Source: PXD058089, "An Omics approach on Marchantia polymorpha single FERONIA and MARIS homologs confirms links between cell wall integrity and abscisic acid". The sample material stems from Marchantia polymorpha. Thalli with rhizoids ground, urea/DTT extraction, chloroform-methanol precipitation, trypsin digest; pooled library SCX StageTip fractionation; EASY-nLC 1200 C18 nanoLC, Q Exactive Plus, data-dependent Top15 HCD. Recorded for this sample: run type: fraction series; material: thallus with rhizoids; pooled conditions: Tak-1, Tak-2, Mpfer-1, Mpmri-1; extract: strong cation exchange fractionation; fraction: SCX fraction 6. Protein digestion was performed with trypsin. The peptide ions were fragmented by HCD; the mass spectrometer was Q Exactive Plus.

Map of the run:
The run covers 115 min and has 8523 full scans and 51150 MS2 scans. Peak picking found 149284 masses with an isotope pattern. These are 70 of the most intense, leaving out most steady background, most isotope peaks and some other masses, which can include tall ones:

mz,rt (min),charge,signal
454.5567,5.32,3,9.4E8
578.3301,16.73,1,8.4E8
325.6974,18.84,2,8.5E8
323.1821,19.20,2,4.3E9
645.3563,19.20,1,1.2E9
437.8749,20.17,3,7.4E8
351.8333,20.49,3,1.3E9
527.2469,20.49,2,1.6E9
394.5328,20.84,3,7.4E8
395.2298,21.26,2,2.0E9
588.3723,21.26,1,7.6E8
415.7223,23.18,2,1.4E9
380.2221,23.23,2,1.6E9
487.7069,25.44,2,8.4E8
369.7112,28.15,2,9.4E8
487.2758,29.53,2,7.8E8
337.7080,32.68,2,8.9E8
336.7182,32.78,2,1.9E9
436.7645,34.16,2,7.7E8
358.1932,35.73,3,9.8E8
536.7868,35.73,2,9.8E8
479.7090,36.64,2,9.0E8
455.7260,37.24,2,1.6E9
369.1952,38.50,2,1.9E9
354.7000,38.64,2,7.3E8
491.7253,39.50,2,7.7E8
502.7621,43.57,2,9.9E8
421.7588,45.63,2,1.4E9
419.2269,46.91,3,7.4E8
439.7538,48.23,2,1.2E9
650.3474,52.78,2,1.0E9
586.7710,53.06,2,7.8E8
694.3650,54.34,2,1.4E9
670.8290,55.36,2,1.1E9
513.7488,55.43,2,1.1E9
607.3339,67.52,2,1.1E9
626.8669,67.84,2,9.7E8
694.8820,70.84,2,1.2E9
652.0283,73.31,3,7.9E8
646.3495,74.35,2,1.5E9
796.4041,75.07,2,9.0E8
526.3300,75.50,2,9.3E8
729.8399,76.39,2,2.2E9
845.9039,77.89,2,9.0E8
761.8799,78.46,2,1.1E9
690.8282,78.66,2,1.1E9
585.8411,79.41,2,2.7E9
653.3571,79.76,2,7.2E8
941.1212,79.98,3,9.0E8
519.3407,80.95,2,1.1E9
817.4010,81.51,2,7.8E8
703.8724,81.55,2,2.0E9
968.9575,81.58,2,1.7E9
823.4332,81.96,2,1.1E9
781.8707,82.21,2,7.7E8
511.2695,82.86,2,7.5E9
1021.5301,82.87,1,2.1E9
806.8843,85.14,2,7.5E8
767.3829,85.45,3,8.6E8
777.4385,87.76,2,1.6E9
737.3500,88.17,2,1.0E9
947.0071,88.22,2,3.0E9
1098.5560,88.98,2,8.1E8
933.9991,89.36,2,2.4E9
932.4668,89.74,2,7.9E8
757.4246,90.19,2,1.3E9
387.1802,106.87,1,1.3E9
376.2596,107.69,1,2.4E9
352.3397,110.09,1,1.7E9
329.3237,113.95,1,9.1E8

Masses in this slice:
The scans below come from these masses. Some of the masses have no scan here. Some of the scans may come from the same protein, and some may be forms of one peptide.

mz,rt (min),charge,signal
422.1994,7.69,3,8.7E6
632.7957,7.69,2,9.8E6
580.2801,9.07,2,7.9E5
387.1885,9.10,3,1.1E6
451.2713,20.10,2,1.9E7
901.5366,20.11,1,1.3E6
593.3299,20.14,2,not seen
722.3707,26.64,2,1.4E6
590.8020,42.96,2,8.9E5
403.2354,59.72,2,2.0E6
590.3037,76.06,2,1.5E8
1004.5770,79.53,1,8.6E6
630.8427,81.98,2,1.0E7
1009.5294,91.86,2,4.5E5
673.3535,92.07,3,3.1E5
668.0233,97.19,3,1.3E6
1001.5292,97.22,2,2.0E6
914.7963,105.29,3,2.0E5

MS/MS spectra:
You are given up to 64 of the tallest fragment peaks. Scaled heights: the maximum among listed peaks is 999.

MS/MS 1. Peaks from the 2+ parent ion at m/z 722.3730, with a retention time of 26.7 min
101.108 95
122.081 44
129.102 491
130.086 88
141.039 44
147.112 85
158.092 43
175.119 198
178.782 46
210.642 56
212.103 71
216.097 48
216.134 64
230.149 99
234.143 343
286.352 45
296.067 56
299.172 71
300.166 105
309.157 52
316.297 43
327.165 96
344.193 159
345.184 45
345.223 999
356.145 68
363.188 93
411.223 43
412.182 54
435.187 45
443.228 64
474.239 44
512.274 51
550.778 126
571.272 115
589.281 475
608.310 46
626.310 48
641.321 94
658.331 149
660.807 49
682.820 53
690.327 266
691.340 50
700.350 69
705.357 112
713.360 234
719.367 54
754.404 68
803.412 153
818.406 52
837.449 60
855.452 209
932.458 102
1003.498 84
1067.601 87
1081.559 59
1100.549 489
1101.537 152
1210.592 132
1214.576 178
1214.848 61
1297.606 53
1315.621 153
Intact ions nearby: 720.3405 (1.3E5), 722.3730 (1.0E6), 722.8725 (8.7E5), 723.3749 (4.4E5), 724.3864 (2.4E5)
Sequence: KTNPAELTPEESK (near certain, 99%)
From: formate--tetrahydrofolate ligase (Mp_7g15390, A0AAF6BZV5)
Peak assignments: a1 (101.108), y1-18 (129.102), y1-17 (130.086), y1 (147.112), NP internal (212.103), TN internal (216.097), y2-18 (216.134), b2 (230.149), y2 (234.143), b3-17 (327.165), b3 (344.193), y3-18 (345.184), PEE internal (356.145), y3 (363.188), PAEL internal (411.223), NPAE internal (412.182), b5 (512.274), y10^2 (550.778), y5-18 (571.272), y5 (589.281), b6 (641.321), y12^2 (658.331), y6 (690.327), precursor-18^2 (713.360), b7 (754.404), y7 (803.412), b8-18 (837.449), b8 (855.452), y8 (932.458), y9 (1003.498), b10 (1081.559), y10 (1100.549), b11 (1210.592), y11 (1214.576), b12 (1297.606), y12 (1315.621)

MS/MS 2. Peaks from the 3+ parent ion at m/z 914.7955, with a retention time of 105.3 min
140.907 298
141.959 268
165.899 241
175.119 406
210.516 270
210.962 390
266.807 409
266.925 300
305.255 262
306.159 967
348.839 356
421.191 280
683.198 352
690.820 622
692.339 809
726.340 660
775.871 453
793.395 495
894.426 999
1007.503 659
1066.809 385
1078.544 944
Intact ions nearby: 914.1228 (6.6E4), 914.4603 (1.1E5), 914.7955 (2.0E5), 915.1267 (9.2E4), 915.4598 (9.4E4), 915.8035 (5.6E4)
Sequence: ETGYDIAVASEIMAVLALTTSLADMR isolated at M+1 (very likely, 90%)
From: formate--tetrahydrofolate ligase (Mp_7g15390, A0AAF6BZV5)
Peak assignments: y1 (175.119), y2 (306.159), y3 (421.191), y6 (692.339), y7 (793.395), y8 (894.426), y9 (1007.503), y10 (1078.544)

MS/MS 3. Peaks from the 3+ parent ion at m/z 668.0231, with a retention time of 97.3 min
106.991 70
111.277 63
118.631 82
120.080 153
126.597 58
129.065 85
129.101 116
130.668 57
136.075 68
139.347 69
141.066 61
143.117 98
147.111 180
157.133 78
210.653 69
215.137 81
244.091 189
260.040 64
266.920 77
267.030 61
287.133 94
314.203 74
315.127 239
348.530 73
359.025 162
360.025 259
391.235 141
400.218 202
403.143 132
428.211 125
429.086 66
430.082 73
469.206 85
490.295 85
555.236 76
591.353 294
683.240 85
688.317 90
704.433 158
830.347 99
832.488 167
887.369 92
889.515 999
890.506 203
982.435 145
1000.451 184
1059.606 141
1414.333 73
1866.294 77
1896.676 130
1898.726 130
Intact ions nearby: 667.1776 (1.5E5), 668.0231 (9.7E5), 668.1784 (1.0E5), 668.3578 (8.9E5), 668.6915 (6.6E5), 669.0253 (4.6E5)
Sequence: AGDAITADDLGIGGALTVLMK (near certain, 99%)
From: formate--tetrahydrofolate ligase (Mp_7g15390, A0AAF6BZV5)
Peak assignments: b2 (129.065), y1-18 (129.101), y1 (147.111), IT internal (215.137), b3 (244.091), a4 (287.133), LTV internal (314.203), b4 (315.127), y3 (391.235), a5 (400.218), TADD internal (403.143), b5 (428.211), y5 (591.353), y6 (704.433), b9 (830.347), y8 (832.488), y9 (889.515), b11-18 (982.435), b11 (1000.451), y11 (1059.606)

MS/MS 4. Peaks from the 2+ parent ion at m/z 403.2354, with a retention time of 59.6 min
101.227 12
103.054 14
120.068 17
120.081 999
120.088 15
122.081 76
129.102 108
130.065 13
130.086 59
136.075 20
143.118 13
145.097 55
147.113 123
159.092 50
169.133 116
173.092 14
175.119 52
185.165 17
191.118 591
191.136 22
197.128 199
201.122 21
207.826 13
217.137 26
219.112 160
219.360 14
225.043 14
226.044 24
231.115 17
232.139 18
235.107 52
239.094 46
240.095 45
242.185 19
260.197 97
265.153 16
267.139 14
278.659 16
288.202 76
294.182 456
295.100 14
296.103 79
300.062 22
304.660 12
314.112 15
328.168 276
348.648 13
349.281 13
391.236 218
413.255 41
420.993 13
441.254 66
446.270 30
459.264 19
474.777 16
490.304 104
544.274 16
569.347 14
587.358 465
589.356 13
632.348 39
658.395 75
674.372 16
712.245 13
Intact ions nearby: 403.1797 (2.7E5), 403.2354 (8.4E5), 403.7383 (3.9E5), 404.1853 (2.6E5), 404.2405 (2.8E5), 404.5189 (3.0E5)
Sequence: FAPVMLK (near certain, 99%)
From: formate--tetrahydrofolate ligase (Mp_7g15390, A0AAF6BZV5)
Peak assignments: Imm-F (120.081), y1-18 (129.102), y1-17 (130.086), y1 (147.113), PV-28 internal (169.133), a2 (191.118), PV internal (197.128), b2 (219.112), VM internal (231.115), y2-18 (242.185), y2 (260.197), y5^2 (294.182), PVM internal (328.168), y3 (391.236), PVML internal (441.254), y4 (490.304), y5 (587.358), y6 (658.395)

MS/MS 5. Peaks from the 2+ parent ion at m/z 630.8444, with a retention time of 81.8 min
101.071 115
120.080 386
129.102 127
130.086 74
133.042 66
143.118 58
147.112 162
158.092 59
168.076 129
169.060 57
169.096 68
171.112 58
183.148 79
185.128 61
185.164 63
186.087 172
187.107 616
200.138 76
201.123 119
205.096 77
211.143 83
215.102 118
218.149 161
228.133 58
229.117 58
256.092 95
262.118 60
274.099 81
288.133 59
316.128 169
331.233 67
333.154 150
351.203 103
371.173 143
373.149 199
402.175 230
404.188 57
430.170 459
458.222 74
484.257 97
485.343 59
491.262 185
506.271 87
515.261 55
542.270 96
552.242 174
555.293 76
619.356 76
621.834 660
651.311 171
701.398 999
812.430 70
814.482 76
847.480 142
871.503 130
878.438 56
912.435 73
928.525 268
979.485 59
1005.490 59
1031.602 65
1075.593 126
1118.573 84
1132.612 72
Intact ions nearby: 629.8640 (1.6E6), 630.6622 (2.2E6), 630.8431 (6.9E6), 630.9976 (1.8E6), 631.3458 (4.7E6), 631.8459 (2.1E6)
Sequence: QGFGGLPIC(+57.02)IAK (near certain, 99%)
From: formate--tetrahydrofolate ligase (Mp_7g15390, A0AAF6BZV5)
Peak assignments: a1 (101.071), Imm-F (120.080), y1-18 (129.102), y1-17 (130.086), Imm-C(cam) (133.042), GL-28 internal (143.118), y1 (147.112), a2 (158.092), b2-18 (168.076), b2-17 (169.060), GL internal (171.112), LP-28 internal (183.148), IA internal (185.128), b2 (186.087), y2-18 (200.138), y2-17 (201.123), GF internal (205.096), LP internal (211.143), y2 (218.149), GGL internal (228.133), GFG internal (262.118), b3-17 (316.128), y3 (331.233), b3 (333.154), y6^2 (351.203), PIC(+57.02) internal (371.173), b4-17 (373.149), b5-17 (430.170), LPIC(+57.02) internal (484.257), y4 (491.262), b6-18 (542.270), PIC(+57.02)IA internal (555.293), precursor-18^2 (621.834), y6 (701.398), y7 (814.482), y8 (871.503), b9-18 (912.435), y9 (928.525), y10 (1075.593), y11 (1132.612)

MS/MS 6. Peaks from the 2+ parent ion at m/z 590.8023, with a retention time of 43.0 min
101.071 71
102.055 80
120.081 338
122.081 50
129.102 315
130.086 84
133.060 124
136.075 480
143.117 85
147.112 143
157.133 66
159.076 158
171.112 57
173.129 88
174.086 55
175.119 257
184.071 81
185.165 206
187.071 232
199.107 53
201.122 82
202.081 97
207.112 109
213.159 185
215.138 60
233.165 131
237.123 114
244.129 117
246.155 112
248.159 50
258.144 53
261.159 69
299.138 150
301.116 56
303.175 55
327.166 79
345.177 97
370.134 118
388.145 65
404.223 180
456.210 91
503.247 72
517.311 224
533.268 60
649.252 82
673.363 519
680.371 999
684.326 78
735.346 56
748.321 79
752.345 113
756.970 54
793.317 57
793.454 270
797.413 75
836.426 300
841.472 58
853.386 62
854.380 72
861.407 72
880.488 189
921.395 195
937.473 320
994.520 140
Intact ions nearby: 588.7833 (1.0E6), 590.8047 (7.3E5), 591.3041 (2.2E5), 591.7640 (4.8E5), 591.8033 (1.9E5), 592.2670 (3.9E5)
Sequence: GENSIYLTQR (near certain, 99%)
From: rhamnogalacturonan endolyase (AXG93_3042s1010, A0A176VSR0)
Peak assignments: Imm-Q (101.071), Imm-E (102.055), Imm-Y (136.075), a2 (159.076), y1 (175.119), b2 (187.071), b3 (301.116), y2 (303.175), b4-18 (370.134), b4 (388.145), y3 (404.223), y4 (517.311), y5 (680.371), y6 (793.454), y7 (880.488), y8 (994.520)

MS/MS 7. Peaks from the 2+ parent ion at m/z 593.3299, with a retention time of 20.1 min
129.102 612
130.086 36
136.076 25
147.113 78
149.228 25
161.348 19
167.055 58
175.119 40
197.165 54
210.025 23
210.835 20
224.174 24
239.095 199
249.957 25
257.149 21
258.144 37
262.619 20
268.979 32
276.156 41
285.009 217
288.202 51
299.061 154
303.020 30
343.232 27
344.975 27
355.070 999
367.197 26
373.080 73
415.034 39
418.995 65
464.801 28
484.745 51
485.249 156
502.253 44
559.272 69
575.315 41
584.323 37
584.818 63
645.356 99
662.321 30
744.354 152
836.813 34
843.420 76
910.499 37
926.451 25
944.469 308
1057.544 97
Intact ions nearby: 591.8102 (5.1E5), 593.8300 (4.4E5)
Sequence: KITVGQGPEEK (near certain, 99%)
From: formate--tetrahydrofolate ligase (Mp_7g15390, A0AAF6BZV5)
Peak assignments: y1-18 (129.102), y1-17 (130.086), y1 (147.113), b2-18 (224.174), y2-18 (258.144), y2 (276.156), b3 (343.232), y4 (502.253), y5 (559.272), precursor-18^2 (584.323), precursor-17^2 (584.818), y7 (744.354), y8 (843.420), b9 (910.499), y9-18 (926.451), y9 (944.469), y10 (1057.544)

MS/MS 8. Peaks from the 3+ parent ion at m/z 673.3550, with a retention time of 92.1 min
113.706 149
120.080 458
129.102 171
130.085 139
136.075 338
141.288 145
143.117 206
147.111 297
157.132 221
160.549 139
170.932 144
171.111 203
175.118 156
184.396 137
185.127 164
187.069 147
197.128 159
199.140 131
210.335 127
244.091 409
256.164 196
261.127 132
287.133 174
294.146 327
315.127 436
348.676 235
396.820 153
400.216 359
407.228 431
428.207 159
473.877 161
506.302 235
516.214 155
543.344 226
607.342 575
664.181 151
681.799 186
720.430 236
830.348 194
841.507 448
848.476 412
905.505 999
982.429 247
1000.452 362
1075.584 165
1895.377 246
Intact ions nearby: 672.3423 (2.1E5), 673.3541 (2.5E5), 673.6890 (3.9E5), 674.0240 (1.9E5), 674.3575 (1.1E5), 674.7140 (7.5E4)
Against scan 3, the neutral mass is about 16.00 Da heavier. Shared peaks include scan 3's b3, b4, b5, b9, b11 and y1. Moved by the same mass: scan 3's y3 to 407.228, y5 to 607.342, y6 to 720.430, y8 to 848.476, y9 to 905.505.
Sequence: AGDAITADDLGIGGALTVLM(+15.99)K (near certain, 99%)
From: formate--tetrahydrofolate ligase (Mp_7g15390, A0AAF6BZV5)
Peak assignments: y1-18 (129.102), y1-17 (130.085), LG-28 internal (143.117), y1 (147.111), AI-28 internal (157.132), LG internal (171.111), AI internal (185.127), DA internal (187.069), b3 (244.091), LM(+15.99) internal (261.127), a4 (287.133), y2 (294.146), b4 (315.127), a5 (400.216), y3 (407.228), b5 (428.207), y4 (506.302), y5-64 (543.344), y5 (607.342), y6 (720.430), b9 (830.348), y9-64 (841.507), y8 (848.476), y9 (905.505), b11-18 (982.429), b11 (1000.452)

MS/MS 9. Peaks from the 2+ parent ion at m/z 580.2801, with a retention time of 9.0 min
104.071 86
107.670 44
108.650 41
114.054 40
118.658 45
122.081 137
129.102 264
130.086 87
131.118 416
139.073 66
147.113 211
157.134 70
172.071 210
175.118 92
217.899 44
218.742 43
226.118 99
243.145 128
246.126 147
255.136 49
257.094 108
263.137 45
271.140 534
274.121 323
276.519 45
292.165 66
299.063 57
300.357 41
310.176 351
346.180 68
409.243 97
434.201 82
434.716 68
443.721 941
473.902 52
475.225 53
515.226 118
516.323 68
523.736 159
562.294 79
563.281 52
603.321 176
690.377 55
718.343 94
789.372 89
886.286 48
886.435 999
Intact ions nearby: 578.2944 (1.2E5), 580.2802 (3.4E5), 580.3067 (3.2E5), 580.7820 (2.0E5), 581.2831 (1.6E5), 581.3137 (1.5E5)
Sequence: LC(+57.02)PADKEGNR (near certain, 99%)
From: formate--tetrahydrofolate ligase (Mp_7g15390, A0AAF6BZV5)
Peak assignments: GN internal (172.071), y1 (175.118), a2 (246.126), b2 (274.121), y3 (346.180), y8-18^2 (434.716), y8^2 (443.721), y4 (475.225), y9-17^2 (515.226), y9^2 (523.736), y5 (603.321), y6 (718.343), y8 (886.435)

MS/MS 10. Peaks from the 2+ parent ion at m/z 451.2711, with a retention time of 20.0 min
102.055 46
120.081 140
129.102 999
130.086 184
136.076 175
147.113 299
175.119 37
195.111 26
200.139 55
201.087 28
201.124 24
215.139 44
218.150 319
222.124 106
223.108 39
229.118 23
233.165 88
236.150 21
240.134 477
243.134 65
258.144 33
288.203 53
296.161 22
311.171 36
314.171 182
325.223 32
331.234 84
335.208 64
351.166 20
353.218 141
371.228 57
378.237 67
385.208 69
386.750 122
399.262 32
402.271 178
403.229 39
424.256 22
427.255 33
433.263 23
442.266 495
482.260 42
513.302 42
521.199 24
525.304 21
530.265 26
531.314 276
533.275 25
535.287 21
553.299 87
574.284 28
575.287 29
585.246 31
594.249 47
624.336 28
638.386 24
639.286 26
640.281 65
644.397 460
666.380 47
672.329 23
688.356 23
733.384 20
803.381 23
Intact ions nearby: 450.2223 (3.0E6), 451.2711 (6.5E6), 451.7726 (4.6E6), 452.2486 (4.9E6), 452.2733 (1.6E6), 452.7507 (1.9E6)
Sequence: EKIEAIAK (near certain, 99%)
From: formate--tetrahydrofolate ligase (Mp_7g15390, A0AAF6BZV5)
Peak assignments: a1 (102.055), y1-18 (129.102), y1-17 (130.086), y1 (147.113), y2-18 (200.139), EA internal (201.087), y2-17 (201.124), IE-28 internal (215.139), y2 (218.150), b2-18 (240.134), IE internal (243.134), b2 (258.144), IEA-18 internal (296.161), IEA internal (314.171), y3 (331.234), b3-18 (353.218), b3 (371.228), y7-17^2 (378.237), EAIA internal (385.208), y7^2 (386.750), y4 (402.271), IEAI internal (427.255), precursor-18^2 (442.266), b4-18 (482.260), y5-18 (513.302), y5 (531.314), b5-18 (553.299), y6 (644.397), b6-18 (666.380)

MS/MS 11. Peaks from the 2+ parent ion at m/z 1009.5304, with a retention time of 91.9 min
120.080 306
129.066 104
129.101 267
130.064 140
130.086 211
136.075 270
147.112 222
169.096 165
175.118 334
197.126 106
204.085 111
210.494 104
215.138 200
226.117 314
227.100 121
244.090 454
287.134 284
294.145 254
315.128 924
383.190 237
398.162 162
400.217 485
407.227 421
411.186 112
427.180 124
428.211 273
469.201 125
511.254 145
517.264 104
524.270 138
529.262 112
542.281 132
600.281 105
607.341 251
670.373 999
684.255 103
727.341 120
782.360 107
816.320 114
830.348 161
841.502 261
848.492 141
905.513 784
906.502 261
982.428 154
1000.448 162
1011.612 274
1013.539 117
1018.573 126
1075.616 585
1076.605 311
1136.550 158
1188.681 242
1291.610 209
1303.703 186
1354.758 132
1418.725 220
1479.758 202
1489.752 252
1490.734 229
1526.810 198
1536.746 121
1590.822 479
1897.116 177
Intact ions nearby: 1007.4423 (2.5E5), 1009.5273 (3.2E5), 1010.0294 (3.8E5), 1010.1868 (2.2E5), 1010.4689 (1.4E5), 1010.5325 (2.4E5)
Same neutral mass as scan 8, at another charge and at about the same time. The peaks in common include scan 8's b9, b11, y1, y2, y3, y5, y8 and y9.
Sequence: AGDAITADDLGIGGALTVLM(+15.99)K (near certain, 99%)
From: formate--tetrahydrofolate ligase (Mp_7g15390, A0AAF6BZV5)
Peak assignments: b2 (129.066), y1-18 (129.101), y1-17 (130.086), y1 (147.112), IT-18 internal (197.126), IT internal (215.138), b3 (244.090), a4 (287.134), y2 (294.145), b4 (315.128), a5 (400.217), y3 (407.227), b5 (428.211), b6-18 (511.254), b6 (529.262), y5 (607.341), b9 (830.348), y9-64 (841.502), y8 (848.492), y9 (905.513), b11-18 (982.428), b11 (1000.448), y11-64 (1011.612), y10 (1018.573), y11 (1075.616), y12 (1188.681), y13 (1303.703), y14 (1418.725), y15 (1489.752), y16 (1590.822)

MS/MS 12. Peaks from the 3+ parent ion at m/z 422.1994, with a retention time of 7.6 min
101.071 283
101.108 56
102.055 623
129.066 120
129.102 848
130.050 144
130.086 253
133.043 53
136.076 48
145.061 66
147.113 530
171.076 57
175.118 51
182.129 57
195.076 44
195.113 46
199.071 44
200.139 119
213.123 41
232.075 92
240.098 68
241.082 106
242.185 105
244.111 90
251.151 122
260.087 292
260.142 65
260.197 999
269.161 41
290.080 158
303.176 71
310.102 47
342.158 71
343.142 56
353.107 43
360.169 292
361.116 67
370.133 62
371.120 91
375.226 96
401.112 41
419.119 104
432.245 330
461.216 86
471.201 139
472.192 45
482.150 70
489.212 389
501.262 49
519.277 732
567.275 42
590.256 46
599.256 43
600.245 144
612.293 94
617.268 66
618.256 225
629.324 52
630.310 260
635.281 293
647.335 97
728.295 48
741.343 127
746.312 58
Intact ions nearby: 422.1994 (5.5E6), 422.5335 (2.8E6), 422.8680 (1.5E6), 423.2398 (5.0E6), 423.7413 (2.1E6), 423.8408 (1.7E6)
Sequence: KAC(+57.02)EEQSGDLK (near certain, 99%)
From: formate--tetrahydrofolate ligase (Mp_7g15390, A0AAF6BZV5)
Peak assignments: Imm-Q (101.071), a1 (101.108), Imm-E (102.055), y1-18 (129.102), y1-17 (130.086), Imm-C(cam) (133.043), SG internal (145.061), y1 (147.113), b2-18 (182.129), b2 (200.139), AC(+57.02) internal (232.075), y2-18 (242.185), SGD internal (260.087), y5^2 (260.142), y2 (260.197), C(+57.02)E internal (290.080), b3-18 (342.158), b3-17 (343.142), b3 (360.169), AC(+57.02)E internal (361.116), y3 (375.226), C(+57.02)EE-18 internal (401.112), C(+57.02)EE internal (419.119), y4 (432.245), a4 (461.216), b4-18 (471.201), b4 (489.212), y5-18 (501.262), y5 (519.277), a5 (590.256), b5-18 (600.245), b5 (618.256), y6-18 (629.324), y6-17 (630.310), y6 (647.335), b6 (746.312)

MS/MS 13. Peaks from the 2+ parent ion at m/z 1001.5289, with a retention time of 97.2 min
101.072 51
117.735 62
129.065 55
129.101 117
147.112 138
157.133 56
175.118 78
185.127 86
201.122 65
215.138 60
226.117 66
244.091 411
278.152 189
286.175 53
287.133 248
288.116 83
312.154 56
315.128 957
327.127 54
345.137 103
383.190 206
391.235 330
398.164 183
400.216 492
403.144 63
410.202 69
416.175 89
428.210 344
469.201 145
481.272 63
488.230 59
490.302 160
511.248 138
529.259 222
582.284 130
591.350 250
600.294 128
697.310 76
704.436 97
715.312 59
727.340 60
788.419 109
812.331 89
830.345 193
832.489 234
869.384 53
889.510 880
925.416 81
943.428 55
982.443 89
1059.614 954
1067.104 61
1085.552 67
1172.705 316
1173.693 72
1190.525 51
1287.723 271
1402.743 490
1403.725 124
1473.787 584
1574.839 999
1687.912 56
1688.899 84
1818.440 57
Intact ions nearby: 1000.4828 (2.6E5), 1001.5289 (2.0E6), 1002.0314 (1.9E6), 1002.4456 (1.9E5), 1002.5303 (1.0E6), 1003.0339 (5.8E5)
The same neutral mass as scan 3, in a different charge state and at about the same time. Shared peaks include that scan's b9, y1, y3, y5, y6, y8, y9 and y11.
Sequence: AGDAITADDLGIGGALTVLMK (near certain, 99%)
From: formate--tetrahydrofolate ligase (Mp_7g15390, A0AAF6BZV5)
Peak assignments: a2 (101.072), b2 (129.065), y1-18 (129.101), y1 (147.112), AI-28 internal (157.133), AI internal (185.127), TV internal (201.122), IT internal (215.138), b3 (244.091), y2 (278.152), AIT internal (286.175), a4 (287.133), TAD internal (288.116), b4 (315.128), y3 (391.235), a5 (400.216), TADD internal (403.144), b5-18 (410.202), b5 (428.210), y4 (490.302), b6-18 (511.248), b6 (529.259), b7-18 (582.284), y5 (591.350), b7 (600.294), b8-18 (697.310), y6 (704.436), b8 (715.312), b9-18 (812.331), b9 (830.345), y8 (832.489), y9 (889.510), b10-18 (925.416), b10 (943.428), b11-18 (982.443), y11 (1059.614), y12 (1172.705), y13 (1287.723), y14 (1402.743), y15 (1473.787), y16 (1574.839), y17 (1687.912)

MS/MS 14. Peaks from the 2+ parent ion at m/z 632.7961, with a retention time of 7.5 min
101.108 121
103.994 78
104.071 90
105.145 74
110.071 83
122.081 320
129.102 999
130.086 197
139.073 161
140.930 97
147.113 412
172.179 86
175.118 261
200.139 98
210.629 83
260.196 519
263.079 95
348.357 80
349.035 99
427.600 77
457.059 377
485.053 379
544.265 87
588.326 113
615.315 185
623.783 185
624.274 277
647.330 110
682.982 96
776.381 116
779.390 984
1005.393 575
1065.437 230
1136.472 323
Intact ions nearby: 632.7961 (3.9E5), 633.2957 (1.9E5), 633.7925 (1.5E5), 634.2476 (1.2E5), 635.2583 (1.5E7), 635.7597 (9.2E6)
The same neutral mass as scan 12, at another charge and at about the same time. The peaks in common include scan 12's b2, y1, y2 and y6.
Sequence: KAC(+57.02)EEQSGDLK (near certain, 99%)
From: formate--tetrahydrofolate ligase (Mp_7g15390, A0AAF6BZV5)
Peak assignments: a1 (101.108), y1-18 (129.102), y1-17 (130.086), y1 (147.113), b2 (200.139), y2 (260.196), precursor-18^2 (623.783), precursor-17^2 (624.274), y6 (647.330), y7 (776.381), b9 (1005.393), y9 (1065.437), y10 (1136.472)

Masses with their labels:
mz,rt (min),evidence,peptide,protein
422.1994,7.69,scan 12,KAC(+57.02)EEQSGDLK,formate--tetrahydrofolate ligase (A0AAF6BZV5)
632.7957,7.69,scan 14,KAC(+57.02)EEQSGDLK,formate--tetrahydrofolate ligase (A0AAF6BZV5)
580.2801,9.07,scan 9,LC(+57.02)PADKEGNR,formate--tetrahydrofolate ligase (A0AAF6BZV5)
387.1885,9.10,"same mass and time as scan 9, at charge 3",LC(+57.02)PADKEGNR,formate--tetrahydrofolate ligase (A0AAF6BZV5)
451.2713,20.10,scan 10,EKIEAIAK,formate--tetrahydrofolate ligase (A0AAF6BZV5)
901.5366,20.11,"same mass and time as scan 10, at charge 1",EKIEAIAK,formate--tetrahydrofolate ligase (A0AAF6BZV5)
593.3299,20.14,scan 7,KITVGQGPEEK,formate--tetrahydrofolate ligase (A0AAF6BZV5)
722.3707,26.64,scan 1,KTNPAELTPEESK,formate--tetrahydrofolate ligase (A0AAF6BZV5)
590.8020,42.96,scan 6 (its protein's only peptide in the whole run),GENSIYLTQR,rhamnogalacturonan endolyase (A0A176VSR0) (rests on one peptide)
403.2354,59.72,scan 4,FAPVMLK,formate--tetrahydrofolate ligase (A0AAF6BZV5)
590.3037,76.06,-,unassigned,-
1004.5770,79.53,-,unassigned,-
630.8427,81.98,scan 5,QGFGGLPIC(+57.02)IAK,formate--tetrahydrofolate ligase (A0AAF6BZV5)
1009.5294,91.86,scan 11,AGDAITADDLGIGGALTVLM(+15.99)K,formate--tetrahydrofolate ligase (A0AAF6BZV5)
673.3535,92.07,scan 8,AGDAITADDLGIGGALTVLM(+15.99)K,formate--tetrahydrofolate ligase (A0AAF6BZV5)
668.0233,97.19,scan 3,AGDAITADDLGIGGALTVLMK,formate--tetrahydrofolate ligase (A0AAF6BZV5)
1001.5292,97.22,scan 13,AGDAITADDLGIGGALTVLMK,formate--tetrahydrofolate ligase (A0AAF6BZV5)
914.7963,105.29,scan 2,ETGYDIAVASEIMAVLALTTSLADMR isolated at M+1,formate--tetrahydrofolate ligase (A0AAF6BZV5)

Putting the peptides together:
- Scans 1, 2, 3, 4, 5, 7, 8, 9, 10, 11, 12, 13 and 14: 9 peptides of formate--tetrahydrofolate ligase (Mp_7g15390, A0AAF6BZV5). These scans cover residues 177-186, 188-194, 203-215, 242-252, 257-282, 295-315, 503-513, 524-531 and 554-565 of its 634 residues.